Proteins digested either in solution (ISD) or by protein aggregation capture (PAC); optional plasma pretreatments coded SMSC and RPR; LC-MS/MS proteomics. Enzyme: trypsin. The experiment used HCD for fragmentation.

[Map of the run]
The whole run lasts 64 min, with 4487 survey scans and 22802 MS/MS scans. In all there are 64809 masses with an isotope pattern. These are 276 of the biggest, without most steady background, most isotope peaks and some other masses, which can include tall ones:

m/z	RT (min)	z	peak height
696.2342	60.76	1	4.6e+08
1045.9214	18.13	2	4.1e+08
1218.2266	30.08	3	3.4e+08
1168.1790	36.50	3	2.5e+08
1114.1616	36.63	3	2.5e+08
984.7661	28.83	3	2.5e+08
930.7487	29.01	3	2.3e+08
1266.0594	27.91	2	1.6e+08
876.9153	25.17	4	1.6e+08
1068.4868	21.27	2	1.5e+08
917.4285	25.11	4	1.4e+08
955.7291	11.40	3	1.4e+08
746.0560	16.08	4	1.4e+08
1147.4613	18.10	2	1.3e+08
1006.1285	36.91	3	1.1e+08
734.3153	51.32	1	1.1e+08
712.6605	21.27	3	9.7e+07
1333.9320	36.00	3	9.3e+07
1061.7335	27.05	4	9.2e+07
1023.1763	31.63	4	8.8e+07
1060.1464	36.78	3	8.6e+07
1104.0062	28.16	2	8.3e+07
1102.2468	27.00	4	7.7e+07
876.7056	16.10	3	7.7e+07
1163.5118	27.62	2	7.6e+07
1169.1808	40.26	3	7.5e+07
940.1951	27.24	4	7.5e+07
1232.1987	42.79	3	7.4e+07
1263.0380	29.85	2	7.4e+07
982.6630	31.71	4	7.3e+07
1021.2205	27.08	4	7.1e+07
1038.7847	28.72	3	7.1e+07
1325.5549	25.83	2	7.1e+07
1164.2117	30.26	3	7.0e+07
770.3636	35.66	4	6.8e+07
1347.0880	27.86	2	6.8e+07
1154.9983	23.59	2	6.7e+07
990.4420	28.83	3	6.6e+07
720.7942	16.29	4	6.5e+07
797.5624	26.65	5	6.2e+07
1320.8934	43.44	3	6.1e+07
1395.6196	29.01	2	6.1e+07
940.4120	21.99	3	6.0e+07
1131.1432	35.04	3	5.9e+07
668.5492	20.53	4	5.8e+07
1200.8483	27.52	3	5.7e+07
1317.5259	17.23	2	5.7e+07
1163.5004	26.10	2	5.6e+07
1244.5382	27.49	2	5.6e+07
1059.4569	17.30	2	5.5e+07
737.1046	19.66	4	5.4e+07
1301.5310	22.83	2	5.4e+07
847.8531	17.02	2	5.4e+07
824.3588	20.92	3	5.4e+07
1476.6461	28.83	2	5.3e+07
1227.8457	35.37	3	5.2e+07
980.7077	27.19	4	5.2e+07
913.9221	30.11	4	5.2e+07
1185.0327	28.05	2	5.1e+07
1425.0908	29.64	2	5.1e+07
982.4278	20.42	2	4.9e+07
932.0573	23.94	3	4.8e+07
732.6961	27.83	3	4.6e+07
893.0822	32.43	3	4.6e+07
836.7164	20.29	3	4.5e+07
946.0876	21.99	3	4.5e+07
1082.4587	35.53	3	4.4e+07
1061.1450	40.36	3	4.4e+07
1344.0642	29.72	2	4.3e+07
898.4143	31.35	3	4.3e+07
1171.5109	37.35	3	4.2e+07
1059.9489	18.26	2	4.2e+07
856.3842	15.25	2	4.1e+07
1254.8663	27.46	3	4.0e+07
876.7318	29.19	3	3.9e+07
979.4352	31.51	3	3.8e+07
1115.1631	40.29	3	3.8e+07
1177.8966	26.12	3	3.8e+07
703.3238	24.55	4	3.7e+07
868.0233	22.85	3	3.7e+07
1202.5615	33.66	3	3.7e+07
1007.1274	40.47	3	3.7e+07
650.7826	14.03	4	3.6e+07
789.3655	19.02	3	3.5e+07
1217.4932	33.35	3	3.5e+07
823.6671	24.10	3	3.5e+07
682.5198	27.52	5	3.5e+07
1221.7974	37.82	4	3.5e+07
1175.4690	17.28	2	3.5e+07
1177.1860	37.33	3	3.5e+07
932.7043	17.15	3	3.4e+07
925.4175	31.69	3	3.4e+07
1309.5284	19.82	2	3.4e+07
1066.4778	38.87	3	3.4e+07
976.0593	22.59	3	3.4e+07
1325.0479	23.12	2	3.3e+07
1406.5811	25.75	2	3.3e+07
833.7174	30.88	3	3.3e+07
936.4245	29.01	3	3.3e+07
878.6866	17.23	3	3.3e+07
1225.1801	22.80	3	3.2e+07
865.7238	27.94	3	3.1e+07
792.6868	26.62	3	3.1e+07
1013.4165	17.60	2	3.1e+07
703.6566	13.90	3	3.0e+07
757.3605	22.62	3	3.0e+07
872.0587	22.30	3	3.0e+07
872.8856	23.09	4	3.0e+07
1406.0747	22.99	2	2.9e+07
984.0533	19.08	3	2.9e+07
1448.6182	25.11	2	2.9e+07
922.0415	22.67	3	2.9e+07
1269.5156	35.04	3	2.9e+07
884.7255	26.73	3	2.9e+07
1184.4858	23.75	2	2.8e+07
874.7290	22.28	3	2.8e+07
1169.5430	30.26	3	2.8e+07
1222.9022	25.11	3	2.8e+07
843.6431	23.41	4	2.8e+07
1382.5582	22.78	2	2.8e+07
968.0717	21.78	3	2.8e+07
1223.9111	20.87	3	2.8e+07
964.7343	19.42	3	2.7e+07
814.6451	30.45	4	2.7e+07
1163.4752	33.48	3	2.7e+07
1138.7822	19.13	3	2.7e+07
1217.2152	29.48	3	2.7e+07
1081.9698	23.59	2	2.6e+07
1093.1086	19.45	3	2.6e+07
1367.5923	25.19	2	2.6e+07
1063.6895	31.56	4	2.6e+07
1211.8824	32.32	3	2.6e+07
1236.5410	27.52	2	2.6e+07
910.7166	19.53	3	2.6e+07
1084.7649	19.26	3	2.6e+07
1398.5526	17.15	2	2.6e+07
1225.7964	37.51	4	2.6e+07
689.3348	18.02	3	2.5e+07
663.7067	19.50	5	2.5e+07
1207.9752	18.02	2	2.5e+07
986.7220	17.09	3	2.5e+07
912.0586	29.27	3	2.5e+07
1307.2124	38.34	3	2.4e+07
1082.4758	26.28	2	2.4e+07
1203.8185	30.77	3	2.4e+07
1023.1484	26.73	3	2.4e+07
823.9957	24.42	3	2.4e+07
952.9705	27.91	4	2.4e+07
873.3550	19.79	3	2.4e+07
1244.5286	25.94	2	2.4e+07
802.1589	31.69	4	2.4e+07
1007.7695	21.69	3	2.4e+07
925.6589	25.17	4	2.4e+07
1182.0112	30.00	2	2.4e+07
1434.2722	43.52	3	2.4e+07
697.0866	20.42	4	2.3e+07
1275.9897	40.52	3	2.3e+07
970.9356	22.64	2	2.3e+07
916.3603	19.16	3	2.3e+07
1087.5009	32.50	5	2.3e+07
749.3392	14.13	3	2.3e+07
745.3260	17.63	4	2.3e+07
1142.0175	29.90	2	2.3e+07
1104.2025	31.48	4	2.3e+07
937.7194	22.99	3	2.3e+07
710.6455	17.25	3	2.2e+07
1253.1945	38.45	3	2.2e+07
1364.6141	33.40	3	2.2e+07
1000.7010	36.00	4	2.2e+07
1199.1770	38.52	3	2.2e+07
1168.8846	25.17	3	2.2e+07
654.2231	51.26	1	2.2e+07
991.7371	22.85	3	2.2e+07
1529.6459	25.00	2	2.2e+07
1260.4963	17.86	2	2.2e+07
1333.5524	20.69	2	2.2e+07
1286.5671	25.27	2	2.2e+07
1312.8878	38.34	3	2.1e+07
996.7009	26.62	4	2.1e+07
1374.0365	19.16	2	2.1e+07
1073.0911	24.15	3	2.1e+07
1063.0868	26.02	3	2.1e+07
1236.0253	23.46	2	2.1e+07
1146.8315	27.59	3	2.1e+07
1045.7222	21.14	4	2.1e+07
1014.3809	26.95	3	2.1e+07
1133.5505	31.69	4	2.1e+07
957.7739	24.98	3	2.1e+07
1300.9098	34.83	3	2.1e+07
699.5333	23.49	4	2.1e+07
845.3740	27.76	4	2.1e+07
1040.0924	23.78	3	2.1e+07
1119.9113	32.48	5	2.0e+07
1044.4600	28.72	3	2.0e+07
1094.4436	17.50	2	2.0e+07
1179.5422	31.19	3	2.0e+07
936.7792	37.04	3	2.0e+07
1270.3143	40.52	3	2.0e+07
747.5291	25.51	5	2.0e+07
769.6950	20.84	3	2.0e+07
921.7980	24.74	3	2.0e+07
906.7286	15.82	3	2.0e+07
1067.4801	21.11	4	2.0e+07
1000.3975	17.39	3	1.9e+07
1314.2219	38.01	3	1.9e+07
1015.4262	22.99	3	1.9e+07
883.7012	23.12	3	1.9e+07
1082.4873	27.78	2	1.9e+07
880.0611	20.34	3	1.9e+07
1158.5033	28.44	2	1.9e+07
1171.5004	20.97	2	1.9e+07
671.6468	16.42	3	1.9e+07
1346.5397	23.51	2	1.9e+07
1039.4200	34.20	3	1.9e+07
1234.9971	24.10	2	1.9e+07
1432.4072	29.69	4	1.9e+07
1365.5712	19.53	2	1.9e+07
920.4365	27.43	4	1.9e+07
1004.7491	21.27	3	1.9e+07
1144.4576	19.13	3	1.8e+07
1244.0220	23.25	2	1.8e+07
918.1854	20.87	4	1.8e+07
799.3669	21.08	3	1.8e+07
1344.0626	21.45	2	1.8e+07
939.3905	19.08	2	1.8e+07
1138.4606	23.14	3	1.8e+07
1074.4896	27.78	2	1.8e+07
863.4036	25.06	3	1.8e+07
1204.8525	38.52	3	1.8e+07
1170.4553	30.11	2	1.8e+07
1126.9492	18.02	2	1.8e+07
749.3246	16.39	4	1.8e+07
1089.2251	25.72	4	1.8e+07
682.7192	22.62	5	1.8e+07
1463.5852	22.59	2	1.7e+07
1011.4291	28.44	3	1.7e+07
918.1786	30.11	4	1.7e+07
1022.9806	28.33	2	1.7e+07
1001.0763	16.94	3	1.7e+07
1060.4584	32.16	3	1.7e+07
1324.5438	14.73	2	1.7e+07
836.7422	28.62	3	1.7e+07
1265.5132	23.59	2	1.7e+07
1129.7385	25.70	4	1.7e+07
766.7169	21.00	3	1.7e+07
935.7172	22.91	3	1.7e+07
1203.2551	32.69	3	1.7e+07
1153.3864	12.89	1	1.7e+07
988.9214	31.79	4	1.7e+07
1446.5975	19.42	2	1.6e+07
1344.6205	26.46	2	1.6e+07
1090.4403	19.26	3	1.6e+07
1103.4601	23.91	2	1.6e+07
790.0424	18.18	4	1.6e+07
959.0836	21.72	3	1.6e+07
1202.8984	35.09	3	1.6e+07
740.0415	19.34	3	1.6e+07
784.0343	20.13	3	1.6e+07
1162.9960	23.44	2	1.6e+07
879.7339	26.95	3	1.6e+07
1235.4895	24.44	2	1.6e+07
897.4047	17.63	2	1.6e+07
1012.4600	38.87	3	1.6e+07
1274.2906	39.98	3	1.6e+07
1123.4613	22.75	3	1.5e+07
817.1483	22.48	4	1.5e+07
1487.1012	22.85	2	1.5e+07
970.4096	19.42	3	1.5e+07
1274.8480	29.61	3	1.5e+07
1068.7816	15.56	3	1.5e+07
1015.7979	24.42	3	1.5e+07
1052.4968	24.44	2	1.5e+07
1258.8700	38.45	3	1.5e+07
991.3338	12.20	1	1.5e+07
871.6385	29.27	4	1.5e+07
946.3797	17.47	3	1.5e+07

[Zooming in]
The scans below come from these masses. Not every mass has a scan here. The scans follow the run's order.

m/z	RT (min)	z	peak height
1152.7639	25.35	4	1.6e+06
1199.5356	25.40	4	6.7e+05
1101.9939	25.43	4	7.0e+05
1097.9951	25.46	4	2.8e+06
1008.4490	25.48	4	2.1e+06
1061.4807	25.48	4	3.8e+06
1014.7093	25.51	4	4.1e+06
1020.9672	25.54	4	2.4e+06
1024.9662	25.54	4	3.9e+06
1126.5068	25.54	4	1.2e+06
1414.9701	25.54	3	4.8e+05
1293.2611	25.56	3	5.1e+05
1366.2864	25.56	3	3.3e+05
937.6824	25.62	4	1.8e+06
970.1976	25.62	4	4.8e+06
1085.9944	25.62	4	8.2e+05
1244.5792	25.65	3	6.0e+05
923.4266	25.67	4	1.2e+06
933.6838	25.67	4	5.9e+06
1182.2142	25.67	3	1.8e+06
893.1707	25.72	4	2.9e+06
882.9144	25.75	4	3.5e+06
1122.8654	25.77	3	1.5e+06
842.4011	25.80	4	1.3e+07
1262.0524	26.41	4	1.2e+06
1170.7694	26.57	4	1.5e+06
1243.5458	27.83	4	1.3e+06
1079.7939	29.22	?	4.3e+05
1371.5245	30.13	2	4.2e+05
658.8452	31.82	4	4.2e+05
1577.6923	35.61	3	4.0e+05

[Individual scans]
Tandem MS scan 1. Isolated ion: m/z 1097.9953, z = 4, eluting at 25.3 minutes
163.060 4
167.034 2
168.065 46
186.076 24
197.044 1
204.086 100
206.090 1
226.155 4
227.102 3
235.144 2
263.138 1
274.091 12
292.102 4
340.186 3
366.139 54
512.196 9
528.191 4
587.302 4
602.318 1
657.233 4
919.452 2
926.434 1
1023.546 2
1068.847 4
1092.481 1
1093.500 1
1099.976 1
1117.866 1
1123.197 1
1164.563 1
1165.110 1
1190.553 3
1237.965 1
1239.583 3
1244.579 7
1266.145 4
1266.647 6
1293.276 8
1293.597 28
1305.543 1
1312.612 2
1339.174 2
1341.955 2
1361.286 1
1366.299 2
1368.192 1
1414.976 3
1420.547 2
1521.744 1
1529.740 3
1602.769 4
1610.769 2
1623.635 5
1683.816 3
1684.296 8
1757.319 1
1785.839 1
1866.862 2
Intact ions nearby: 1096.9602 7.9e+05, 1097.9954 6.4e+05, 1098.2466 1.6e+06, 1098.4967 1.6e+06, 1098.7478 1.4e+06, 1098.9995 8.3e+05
Best hit: no peptide assigned

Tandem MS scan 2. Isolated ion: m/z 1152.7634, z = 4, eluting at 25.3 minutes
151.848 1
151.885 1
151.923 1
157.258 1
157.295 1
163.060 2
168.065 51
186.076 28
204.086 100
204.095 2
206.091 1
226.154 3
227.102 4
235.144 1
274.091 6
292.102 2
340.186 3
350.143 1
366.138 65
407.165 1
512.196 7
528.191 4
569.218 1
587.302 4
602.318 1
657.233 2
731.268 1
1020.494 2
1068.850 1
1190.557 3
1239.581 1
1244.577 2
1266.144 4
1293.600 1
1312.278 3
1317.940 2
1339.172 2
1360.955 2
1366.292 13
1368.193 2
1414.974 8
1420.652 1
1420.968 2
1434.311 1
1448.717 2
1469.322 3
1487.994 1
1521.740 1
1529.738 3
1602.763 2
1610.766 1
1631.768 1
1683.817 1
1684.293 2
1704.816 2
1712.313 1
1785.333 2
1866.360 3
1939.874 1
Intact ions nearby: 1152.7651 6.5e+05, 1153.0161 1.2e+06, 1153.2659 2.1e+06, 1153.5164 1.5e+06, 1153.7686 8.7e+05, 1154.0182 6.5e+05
Best hit: unassigned

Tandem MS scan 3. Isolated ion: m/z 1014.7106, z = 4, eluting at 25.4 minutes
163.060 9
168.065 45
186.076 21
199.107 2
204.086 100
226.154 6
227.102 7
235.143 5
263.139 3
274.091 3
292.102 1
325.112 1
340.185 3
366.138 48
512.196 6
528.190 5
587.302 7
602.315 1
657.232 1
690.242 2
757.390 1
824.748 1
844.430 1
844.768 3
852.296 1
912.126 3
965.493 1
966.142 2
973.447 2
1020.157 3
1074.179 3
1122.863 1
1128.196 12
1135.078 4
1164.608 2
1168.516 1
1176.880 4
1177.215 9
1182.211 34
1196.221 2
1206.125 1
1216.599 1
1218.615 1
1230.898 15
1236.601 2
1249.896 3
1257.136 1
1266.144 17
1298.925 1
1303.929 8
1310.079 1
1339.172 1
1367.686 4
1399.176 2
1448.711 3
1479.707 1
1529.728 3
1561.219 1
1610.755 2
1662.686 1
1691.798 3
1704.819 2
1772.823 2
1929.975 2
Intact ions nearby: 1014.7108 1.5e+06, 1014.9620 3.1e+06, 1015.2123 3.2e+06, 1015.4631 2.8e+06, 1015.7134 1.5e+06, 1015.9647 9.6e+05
Best hit: no reliable match

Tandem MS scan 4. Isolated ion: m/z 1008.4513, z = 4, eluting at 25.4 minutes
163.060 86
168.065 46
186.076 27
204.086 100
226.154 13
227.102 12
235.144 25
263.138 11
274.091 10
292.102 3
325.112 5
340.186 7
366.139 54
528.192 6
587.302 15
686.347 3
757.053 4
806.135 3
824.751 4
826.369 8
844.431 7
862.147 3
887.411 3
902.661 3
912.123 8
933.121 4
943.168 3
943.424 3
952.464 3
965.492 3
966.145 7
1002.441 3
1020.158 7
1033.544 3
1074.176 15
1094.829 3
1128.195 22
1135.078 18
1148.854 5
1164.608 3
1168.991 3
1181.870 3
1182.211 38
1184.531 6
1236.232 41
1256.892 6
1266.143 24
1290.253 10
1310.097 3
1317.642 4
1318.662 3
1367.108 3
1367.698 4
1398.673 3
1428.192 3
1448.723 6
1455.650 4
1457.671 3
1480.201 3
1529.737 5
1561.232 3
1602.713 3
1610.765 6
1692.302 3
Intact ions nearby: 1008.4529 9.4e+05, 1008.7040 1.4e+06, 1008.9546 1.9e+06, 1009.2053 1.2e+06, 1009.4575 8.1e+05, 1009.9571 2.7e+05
Best hit: unassigned

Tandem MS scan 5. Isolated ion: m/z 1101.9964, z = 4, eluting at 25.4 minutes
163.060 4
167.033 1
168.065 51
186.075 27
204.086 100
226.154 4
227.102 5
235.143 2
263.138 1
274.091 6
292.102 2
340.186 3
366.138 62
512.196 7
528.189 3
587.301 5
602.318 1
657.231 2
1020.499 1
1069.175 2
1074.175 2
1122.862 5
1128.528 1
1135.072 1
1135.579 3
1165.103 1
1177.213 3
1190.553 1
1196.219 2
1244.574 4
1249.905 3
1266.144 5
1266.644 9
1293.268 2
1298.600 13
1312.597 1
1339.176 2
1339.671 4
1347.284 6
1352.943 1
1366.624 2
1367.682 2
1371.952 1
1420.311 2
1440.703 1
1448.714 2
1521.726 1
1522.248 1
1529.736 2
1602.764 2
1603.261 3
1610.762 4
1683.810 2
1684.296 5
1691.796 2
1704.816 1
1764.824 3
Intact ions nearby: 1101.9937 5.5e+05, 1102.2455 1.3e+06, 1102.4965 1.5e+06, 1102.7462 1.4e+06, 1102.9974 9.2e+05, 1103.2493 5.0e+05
Best hit: none found

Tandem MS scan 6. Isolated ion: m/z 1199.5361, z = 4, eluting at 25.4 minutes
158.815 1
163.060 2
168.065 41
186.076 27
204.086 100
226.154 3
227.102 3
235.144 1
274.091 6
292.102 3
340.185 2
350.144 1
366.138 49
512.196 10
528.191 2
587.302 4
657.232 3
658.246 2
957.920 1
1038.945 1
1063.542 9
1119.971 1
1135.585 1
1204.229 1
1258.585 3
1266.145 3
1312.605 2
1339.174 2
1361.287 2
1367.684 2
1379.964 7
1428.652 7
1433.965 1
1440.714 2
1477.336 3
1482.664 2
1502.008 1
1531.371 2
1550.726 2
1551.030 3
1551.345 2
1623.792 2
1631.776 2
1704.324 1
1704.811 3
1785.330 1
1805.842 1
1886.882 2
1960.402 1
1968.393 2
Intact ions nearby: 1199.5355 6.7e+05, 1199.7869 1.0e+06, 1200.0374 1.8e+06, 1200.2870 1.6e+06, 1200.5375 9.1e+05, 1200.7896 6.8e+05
Best hit: no confident match

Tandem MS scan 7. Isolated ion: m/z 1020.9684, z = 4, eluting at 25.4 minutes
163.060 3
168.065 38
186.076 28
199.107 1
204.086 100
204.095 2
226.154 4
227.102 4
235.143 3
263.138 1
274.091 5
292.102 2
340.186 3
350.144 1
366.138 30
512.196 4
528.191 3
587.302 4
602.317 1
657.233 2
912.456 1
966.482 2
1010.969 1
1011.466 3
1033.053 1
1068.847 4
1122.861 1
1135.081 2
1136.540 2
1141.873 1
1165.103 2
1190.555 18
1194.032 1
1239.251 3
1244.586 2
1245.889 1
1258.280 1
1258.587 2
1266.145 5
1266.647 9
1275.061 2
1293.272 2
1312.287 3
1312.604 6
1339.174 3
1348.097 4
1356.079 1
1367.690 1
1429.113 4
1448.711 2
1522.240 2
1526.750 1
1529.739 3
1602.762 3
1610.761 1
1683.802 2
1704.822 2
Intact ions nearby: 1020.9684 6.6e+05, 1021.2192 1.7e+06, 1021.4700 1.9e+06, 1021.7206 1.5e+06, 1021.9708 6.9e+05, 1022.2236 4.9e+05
Best hit: unidentified

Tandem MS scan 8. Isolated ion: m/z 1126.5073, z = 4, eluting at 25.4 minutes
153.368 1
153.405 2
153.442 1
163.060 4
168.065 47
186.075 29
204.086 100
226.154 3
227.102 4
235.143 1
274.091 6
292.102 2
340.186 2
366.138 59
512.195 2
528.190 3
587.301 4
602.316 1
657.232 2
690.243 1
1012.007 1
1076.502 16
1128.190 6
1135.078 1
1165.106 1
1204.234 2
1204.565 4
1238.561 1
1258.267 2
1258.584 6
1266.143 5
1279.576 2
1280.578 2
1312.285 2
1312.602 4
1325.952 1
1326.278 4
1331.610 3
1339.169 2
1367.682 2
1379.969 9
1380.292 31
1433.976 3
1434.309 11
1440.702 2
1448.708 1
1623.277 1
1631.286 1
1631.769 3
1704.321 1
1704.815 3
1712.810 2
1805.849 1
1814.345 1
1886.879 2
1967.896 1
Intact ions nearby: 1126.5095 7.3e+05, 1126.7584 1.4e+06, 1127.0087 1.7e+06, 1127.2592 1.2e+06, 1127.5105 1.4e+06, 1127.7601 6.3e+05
Best hit: none found

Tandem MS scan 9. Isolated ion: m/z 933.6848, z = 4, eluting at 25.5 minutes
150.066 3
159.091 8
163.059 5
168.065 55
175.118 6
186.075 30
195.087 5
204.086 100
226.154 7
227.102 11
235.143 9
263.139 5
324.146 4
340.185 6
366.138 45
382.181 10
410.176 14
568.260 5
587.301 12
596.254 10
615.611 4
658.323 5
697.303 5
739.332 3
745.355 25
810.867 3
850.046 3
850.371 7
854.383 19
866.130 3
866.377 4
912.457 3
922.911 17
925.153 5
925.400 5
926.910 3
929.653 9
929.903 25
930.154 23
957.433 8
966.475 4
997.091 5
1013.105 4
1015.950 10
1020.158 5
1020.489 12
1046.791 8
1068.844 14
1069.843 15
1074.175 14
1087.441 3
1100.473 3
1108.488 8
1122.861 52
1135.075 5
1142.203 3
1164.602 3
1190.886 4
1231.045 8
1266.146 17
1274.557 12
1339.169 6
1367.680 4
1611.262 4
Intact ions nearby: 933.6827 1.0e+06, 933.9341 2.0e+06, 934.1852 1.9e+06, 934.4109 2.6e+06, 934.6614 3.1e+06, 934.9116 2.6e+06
Best hit: no peptide assigned

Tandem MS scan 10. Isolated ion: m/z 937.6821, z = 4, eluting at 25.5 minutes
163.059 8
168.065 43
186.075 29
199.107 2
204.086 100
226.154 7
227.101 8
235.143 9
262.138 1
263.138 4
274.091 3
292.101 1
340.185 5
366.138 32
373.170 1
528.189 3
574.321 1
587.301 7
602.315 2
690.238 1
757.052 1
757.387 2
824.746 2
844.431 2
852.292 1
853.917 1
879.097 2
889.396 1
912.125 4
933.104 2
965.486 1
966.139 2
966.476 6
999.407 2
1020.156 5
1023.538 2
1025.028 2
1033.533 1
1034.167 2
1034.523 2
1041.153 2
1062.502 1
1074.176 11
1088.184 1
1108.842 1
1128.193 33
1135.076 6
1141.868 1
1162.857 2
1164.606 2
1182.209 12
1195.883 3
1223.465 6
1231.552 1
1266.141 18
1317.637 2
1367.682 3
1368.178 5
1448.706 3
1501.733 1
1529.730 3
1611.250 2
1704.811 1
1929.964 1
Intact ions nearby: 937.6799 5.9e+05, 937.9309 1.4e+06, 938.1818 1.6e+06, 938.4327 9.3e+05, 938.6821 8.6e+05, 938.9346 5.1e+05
Best hit: VYPELPKPSISSNNSKPVEDK with an N-glycan of about 1419 Da, composition not settled - 0.90
Assignments: y2 = 262.138, y5 = 587.301, y14 = 1501.733, y19^2 = 1033.533, b2 = 263.138, b5 = 602.315, y3-H2O = 373.170, b19-H2O^2 = 1025.028, a2 = 235.143, a5 = 574.321, HexNAc-2H2O = 168.065, HexNAc-H2O = 186.075, HexNAc = 204.086, HexHexNAc = 366.138, Hex2HexNAc = 528.189, Y1^3 = 844.431, Y2^3 = 912.125, Y3^3 = 966.139, Y4^3 = 1020.156, Y5^3 = 1074.176, Y0^2 = 1164.606, Y1^2 = 1266.141, Y2^2 = 1367.682, Y3^2 = 1448.706, Y4^2 = 1529.730, int PE-CO = 199.107, int PK = 226.154, int PE = 227.101, int PEL = 340.185, Y3^3+i = 966.476, Y2^2+i = 1368.178

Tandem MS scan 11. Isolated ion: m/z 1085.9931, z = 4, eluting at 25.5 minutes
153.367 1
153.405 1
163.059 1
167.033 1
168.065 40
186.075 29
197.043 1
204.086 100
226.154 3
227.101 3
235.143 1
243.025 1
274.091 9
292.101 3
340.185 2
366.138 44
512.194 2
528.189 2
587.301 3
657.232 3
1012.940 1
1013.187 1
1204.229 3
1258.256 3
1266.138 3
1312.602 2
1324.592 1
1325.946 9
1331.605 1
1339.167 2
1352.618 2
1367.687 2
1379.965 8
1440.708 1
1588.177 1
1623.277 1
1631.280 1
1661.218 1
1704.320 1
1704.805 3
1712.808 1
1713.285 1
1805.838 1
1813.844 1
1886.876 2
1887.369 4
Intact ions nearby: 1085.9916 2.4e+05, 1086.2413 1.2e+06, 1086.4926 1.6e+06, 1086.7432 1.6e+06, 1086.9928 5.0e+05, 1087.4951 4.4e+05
Best hit: none found

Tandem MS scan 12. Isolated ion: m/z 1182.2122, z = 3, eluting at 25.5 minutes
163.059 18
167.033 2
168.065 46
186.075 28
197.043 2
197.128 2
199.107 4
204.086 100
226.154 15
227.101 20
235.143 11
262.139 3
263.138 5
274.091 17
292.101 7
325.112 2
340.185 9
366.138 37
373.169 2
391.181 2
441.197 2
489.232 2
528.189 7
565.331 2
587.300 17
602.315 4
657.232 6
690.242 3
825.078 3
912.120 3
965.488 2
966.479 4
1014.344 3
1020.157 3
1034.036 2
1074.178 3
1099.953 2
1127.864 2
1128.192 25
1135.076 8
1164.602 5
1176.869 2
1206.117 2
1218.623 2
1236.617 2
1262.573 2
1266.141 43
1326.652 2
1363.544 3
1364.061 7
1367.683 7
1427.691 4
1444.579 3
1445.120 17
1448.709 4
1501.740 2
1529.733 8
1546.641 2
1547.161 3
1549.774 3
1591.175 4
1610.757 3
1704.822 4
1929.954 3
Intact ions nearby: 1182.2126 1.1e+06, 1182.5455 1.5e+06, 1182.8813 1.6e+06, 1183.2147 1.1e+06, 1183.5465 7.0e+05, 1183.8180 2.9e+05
Best hit: VYPELPKPSISSNNSKPVEDK with an N-glycan of about 1216 Da, composition not settled - 0.90
Assignments: y2 = 262.139, y3 = 391.181, y5 = 587.300, y14 = 1501.740, b2 = 263.138, b4 = 489.232, b5 = 602.315, b19^2 = 1034.036, y3-H2O = 373.169, a2 = 235.143, HexNAc-2H2O = 168.065, HexNAc-H2O = 186.075, HexNAc = 204.086, HexHexNAc = 366.138, Hex2HexNAc = 528.189, Y2^3 = 912.120, Y4^3 = 1020.157, Y5^3 = 1074.178, Y0^2 = 1164.602, Y1^2 = 1266.141, Y2^2 = 1367.683, Y3^2 = 1448.709, Y4^2 = 1529.733, Y5^2 = 1610.757, int PV = 197.128, int PE-CO = 199.107, int PK = 226.154, int PE = 227.101, int PEL = 340.185, int PVED = 441.197, int PELPK = 565.331

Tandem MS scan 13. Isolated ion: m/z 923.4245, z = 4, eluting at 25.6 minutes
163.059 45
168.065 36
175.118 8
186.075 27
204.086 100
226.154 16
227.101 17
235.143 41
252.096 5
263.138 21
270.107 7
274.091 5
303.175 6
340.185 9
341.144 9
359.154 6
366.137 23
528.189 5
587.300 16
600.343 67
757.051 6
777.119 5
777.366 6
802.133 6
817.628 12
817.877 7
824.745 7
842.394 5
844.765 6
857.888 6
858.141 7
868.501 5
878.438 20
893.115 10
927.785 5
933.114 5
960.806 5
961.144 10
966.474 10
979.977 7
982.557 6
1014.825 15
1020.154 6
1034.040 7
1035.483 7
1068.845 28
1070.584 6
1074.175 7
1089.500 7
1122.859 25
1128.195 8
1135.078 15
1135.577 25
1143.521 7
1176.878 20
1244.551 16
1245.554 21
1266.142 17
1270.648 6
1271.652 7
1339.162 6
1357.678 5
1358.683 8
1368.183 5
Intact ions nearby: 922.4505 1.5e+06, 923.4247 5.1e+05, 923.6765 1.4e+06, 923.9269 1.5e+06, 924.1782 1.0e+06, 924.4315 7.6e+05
Best hit: no confident match

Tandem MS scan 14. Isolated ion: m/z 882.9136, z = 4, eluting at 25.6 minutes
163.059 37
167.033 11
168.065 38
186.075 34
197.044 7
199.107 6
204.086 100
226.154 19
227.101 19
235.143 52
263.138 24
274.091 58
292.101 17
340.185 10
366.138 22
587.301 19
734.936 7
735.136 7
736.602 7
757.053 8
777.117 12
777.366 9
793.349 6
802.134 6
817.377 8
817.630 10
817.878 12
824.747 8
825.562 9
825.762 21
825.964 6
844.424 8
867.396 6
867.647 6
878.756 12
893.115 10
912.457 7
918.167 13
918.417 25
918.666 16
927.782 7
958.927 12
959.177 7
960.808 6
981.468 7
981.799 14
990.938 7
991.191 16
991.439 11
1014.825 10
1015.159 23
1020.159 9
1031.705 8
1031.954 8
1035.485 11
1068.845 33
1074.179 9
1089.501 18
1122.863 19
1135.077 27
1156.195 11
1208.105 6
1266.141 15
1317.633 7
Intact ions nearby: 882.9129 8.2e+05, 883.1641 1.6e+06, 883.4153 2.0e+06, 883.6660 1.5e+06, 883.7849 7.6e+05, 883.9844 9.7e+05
Best hit: no confident match

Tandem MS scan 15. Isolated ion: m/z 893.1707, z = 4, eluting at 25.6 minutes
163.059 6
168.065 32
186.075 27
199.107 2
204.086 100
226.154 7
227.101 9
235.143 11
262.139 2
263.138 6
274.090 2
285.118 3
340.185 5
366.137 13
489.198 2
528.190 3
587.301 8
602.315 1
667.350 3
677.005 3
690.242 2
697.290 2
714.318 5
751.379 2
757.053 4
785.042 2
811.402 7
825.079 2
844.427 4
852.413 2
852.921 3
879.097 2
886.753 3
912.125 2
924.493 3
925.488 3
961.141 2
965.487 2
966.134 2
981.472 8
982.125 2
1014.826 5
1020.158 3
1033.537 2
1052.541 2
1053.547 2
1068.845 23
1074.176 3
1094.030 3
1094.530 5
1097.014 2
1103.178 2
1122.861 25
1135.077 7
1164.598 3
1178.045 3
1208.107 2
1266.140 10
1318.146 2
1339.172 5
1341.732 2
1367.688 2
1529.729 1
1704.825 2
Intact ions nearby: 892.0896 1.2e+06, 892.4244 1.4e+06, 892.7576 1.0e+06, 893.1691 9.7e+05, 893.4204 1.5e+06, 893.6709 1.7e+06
Best hit: VYPELPKPSISSN[+1241.4545]NSKPVEDK - 0.90
Assignments: y2 = 262.139, y5 = 587.301, y14^2 = 751.379, y19^2 = 1033.537, b2 = 263.138, b5 = 602.315, a2 = 235.143, HexNAc-2H2O = 168.065, HexNAc-H2O = 186.075, HexNAc = 204.086, HexHexNAc = 366.137, Hex2HexNAc = 528.190, Y1^3 = 844.427, Y2^3 = 912.125, Y3^3 = 966.134, Y4^3 = 1020.158, Y5^3 = 1074.176, Y0^2 = 1164.598, Y1^2 = 1266.140, Y1+Fuc^2 = 1339.172, Y2^2 = 1367.688, Y4^2 = 1529.729, int PE-CO = 199.107, int PK = 226.154, int PE = 227.101, int PEL = 340.185

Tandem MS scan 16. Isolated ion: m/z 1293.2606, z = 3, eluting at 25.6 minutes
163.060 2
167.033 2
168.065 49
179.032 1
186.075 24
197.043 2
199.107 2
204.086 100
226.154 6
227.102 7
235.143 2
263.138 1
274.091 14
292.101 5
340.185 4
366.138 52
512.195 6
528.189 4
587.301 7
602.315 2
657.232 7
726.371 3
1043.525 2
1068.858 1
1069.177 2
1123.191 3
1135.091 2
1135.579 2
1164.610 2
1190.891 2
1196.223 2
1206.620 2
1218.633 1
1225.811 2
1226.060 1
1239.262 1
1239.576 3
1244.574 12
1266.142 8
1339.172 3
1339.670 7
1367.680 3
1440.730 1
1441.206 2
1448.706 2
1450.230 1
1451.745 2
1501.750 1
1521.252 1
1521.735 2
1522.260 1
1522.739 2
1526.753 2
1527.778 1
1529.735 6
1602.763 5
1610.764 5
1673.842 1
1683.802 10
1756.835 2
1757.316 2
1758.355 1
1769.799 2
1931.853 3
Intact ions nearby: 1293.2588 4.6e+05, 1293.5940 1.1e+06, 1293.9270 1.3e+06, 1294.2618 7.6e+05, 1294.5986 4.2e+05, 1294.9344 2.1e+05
Best hit: VYPELPKPSISSNNSKPVEDK plus an N-glycan near 1550 Da; its composition is open - 0.90
Assignments: y5 = 587.301, y14 = 1501.750, b2 = 263.138, b5 = 602.315, a2 = 235.143, HexNAc-2H2O = 168.065, HexNAc-H2O = 186.075, HexNAc = 204.086, HexHexNAc = 366.138, HexHexNAcFuc = 512.195, Hex2HexNAc = 528.189, Y0^2 = 1164.610, Y1^2 = 1266.142, Y1+Fuc^2 = 1339.172, Y2^2 = 1367.680, Y2+Fuc^2 = 1440.730, Y3^2 = 1448.706, Y4^2 = 1529.735, Y5^2 = 1610.764, int PE-CO = 199.107, int PK = 226.154, int PE = 227.102, int PEL = 340.185, Y1+Fuc^2+i = 1339.670

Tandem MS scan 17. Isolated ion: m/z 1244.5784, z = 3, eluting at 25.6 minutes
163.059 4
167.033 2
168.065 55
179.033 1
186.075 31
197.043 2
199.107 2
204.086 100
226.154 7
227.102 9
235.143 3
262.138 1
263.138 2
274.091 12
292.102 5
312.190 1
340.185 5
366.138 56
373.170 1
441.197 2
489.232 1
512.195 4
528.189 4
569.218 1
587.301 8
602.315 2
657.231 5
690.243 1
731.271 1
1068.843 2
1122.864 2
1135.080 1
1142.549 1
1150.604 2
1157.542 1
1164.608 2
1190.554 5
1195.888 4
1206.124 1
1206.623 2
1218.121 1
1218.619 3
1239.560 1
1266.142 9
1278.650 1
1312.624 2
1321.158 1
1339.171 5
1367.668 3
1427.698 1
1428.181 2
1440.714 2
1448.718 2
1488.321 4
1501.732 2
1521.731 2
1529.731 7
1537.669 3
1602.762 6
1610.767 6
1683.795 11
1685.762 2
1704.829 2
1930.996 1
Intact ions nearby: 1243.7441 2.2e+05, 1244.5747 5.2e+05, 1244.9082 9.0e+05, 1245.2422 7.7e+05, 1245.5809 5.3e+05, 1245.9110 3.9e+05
Best hit: VYPELPKPSISSNNSKPVEDK, glycosylated (about 1404 Da of glycan, composition uncertain) - 0.90
Assignments: y2 = 262.138, y5 = 587.301, y14 = 1501.732, b2 = 263.138, b4 = 489.232, b5 = 602.315, y3-H2O = 373.170, a2 = 235.143, HexNAc-2H2O = 168.065, HexNAc-H2O = 186.075, HexNAc = 204.086, HexHexNAc = 366.138, HexHexNAcFuc = 512.195, Hex2HexNAc = 528.189, Y0^2 = 1164.608, Y1^2 = 1266.142, Y1+Fuc^2 = 1339.171, Y2^2 = 1367.668, Y2+Fuc^2 = 1440.714, Y3^2 = 1448.718, Y4^2 = 1529.731, Y5^2 = 1610.767, int PE-CO = 199.107, int PK = 226.154, int PE = 227.102, int PEL = 340.185, int PVED = 441.197

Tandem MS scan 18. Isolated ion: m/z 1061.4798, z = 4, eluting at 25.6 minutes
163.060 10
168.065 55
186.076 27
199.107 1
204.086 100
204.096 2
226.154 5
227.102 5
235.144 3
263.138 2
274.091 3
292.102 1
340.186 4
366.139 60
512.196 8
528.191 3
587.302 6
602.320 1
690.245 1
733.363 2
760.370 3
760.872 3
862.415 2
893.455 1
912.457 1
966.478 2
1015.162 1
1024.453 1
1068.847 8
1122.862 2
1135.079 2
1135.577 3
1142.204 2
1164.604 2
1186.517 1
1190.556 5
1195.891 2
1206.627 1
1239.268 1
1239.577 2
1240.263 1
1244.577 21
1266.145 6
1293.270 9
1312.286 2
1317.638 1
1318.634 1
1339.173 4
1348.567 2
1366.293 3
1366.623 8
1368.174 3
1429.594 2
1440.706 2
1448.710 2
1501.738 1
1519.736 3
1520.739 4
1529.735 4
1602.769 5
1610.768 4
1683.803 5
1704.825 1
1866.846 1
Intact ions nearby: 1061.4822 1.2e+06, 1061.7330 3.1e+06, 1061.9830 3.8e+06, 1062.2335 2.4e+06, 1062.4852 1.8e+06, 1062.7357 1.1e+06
Best hit: VYPELPKPSISSNNSKPVEDK plus an N-glycan near 1915 Da; its composition is open - 0.90
Assignments: y5 = 587.302, y14 = 1501.738, b2 = 263.138, b5 = 602.320, a2 = 235.144, HexNAc-2H2O = 168.065, HexNAc-H2O = 186.076, HexNAc = 204.086, HexHexNAc = 366.139, HexHexNAcFuc = 512.196, Hex2HexNAc = 528.191, Y0^2 = 1164.604, Y1^2 = 1266.145, Y1+Fuc^2 = 1339.173, Y2+Fuc^2 = 1440.706, Y3^2 = 1448.710, Y4^2 = 1529.735, Y5^2 = 1610.768, int PE-CO = 199.107, int PK = 226.154, int PE = 227.102, int PEL = 340.186

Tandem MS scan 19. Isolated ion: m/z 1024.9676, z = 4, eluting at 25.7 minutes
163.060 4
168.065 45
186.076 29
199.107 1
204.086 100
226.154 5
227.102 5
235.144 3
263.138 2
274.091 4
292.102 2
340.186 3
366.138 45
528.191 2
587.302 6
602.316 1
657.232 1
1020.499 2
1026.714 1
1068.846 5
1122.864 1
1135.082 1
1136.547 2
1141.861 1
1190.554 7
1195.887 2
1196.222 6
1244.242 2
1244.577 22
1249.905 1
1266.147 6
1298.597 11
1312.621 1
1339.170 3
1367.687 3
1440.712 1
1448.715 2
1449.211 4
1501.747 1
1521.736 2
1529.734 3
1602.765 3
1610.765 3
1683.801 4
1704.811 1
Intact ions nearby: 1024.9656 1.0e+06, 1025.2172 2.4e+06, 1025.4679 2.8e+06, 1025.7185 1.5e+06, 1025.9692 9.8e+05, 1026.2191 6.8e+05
Best hit: VYPELPKPSISSNNSKPVEDK, glycosylated (about 1769 Da of glycan, composition uncertain) - 0.90
Assignments: y5 = 587.302, y14 = 1501.747, b2 = 263.138, b5 = 602.316, a2 = 235.144, HexNAc-2H2O = 168.065, HexNAc-H2O = 186.076, HexNAc = 204.086, HexHexNAc = 366.138, Hex2HexNAc = 528.191, Y1^2 = 1266.147, Y1+Fuc^2 = 1339.170, Y2^2 = 1367.687, Y2+Fuc^2 = 1440.712, Y3^2 = 1448.715, Y4^2 = 1529.734, Y5^2 = 1610.765, int PE-CO = 199.107, int PK = 226.154, int PE = 227.102, int PEL = 340.186, Y3^2+i = 1449.211

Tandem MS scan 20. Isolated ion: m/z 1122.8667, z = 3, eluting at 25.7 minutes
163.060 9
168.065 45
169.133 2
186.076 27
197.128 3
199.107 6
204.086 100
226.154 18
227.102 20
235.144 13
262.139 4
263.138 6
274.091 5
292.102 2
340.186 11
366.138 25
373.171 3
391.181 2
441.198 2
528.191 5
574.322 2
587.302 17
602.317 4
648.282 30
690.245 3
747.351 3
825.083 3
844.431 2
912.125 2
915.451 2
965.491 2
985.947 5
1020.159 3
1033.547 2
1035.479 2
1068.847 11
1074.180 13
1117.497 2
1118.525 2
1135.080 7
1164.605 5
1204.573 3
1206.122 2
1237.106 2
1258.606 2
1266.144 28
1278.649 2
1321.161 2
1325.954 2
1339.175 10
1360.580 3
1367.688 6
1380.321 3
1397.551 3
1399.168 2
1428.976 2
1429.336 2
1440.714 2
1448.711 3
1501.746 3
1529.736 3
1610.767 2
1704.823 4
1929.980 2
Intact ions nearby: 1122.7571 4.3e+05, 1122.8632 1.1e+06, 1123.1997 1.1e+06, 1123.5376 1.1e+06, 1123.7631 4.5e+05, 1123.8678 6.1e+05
Best hit: VYPELPKPSISSN[+1038.3751]NSKPVEDK - 0.90
Assignments: y2 = 262.139, y3 = 391.181, y5 = 587.302, y11 = 1204.573, y14 = 1501.746, y19^2 = 1033.547, b2 = 263.138, b5 = 602.317, y3-H2O = 373.171, a2 = 235.144, a5 = 574.322, HexNAc-2H2O = 168.065, HexNAc-H2O = 186.076, HexNAc = 204.086, HexHexNAc = 366.138, Hex2HexNAc = 528.191, Y1^3 = 844.431, Y2^3 = 912.125, Y4^3 = 1020.159, Y5^3 = 1074.180, Y0^2 = 1164.605, Y1^2 = 1266.144, Y1+Fuc^2 = 1339.175, Y2^2 = 1367.688, Y2+Fuc^2 = 1440.714, Y3^2 = 1448.711, Y4^2 = 1529.736, Y5^2 = 1610.767, int PV-CO = 169.133, int PV = 197.128, int PE-CO = 199.107, int PK = 226.154, int PE = 227.102, int PEL = 340.186, int PVED = 441.198

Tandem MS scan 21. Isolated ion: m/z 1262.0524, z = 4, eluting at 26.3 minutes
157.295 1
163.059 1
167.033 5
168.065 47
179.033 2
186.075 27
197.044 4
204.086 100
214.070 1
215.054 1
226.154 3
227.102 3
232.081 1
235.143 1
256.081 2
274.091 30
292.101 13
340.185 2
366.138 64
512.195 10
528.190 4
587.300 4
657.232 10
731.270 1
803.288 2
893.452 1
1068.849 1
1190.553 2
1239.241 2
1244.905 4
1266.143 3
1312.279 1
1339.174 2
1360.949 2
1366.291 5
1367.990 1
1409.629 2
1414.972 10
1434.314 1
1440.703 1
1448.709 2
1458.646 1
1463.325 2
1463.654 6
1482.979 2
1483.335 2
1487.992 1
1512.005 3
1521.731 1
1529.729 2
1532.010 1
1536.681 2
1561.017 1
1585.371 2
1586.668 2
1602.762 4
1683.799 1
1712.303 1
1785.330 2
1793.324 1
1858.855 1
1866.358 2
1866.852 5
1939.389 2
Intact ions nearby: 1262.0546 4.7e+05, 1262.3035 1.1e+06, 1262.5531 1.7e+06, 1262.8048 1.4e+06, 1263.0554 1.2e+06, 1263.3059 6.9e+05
Best hit: unidentified

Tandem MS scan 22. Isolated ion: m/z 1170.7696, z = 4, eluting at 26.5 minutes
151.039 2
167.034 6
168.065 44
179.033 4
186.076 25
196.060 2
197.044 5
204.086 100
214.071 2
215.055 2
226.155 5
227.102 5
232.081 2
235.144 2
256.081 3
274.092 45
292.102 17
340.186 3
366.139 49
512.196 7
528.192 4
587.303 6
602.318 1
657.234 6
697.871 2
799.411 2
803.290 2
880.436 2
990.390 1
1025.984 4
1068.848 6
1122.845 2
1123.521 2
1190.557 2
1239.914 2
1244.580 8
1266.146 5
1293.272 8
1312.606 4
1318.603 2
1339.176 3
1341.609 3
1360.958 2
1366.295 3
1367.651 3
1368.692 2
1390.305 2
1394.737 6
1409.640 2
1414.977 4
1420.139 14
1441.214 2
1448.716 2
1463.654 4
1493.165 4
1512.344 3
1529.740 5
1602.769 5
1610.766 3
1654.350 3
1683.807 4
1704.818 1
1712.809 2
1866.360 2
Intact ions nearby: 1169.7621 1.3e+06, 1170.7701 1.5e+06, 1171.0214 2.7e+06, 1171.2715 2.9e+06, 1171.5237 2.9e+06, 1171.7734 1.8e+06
Best hit: unknown

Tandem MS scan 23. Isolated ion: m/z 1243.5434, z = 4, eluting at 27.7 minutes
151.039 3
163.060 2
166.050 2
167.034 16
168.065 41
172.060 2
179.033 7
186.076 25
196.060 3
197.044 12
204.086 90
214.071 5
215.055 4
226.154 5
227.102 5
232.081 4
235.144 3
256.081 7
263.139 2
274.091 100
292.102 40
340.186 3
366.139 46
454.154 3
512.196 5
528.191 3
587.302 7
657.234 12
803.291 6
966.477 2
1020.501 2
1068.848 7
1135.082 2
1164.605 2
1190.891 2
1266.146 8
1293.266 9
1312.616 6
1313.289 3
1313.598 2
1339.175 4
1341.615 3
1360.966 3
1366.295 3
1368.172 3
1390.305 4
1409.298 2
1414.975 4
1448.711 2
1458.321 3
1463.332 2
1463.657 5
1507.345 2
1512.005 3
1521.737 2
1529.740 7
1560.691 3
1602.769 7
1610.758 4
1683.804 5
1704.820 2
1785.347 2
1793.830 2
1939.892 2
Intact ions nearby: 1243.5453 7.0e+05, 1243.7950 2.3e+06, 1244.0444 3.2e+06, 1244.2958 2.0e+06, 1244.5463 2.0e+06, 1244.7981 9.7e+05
Best hit: no peptide assigned

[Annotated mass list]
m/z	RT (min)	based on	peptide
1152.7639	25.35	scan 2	unknown
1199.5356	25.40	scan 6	unknown
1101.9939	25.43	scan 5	unknown
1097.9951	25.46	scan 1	unknown
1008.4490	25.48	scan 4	unknown
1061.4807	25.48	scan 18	VYPELPKPSISSNNSKPVEDK carrying about 1915 Da of N-glycan of unsettled composition
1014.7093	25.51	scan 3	unknown
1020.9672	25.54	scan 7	unknown
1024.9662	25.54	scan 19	VYPELPKPSISSNNSKPVEDK plus an N-glycan near 1769 Da; its composition is open
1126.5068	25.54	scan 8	unknown
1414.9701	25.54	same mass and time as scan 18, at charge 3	VYPELPKPSISSNNSKPVEDK plus an N-glycan near 1915 Da; its composition is open
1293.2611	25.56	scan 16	VYPELPKPSISSNNSKPVEDK carrying about 1550 Da of N-glycan of unsettled composition
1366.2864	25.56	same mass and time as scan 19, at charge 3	VYPELPKPSISSNNSKPVEDK, glycosylated (about 1769 Da of glycan, composition uncertain)
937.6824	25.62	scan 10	VYPELPKPSISSNNSKPVEDK, glycosylated (about 1419 Da of glycan, composition uncertain)
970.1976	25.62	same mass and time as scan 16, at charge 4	VYPELPKPSISSNNSKPVEDK with an N-glycan of about 1550 Da, composition not settled
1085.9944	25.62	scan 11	unknown
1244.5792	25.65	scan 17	VYPELPKPSISSNNSKPVEDK carrying about 1404 Da of N-glycan of unsettled composition
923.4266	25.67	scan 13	unknown
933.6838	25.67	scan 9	unknown
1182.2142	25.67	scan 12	VYPELPKPSISSNNSKPVEDK, glycosylated (about 1216 Da of glycan, composition uncertain)
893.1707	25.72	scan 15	VYPELPKPSISSN[+1241.4545]NSKPVEDK
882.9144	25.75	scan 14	unknown
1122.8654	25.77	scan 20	VYPELPKPSISSN[+1038.3751]NSKPVEDK
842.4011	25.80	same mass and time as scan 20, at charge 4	VYPELPKPSISSN[+1038.3751]NSKPVEDK
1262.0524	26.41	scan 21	unknown
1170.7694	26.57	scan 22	unknown
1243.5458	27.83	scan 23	unknown
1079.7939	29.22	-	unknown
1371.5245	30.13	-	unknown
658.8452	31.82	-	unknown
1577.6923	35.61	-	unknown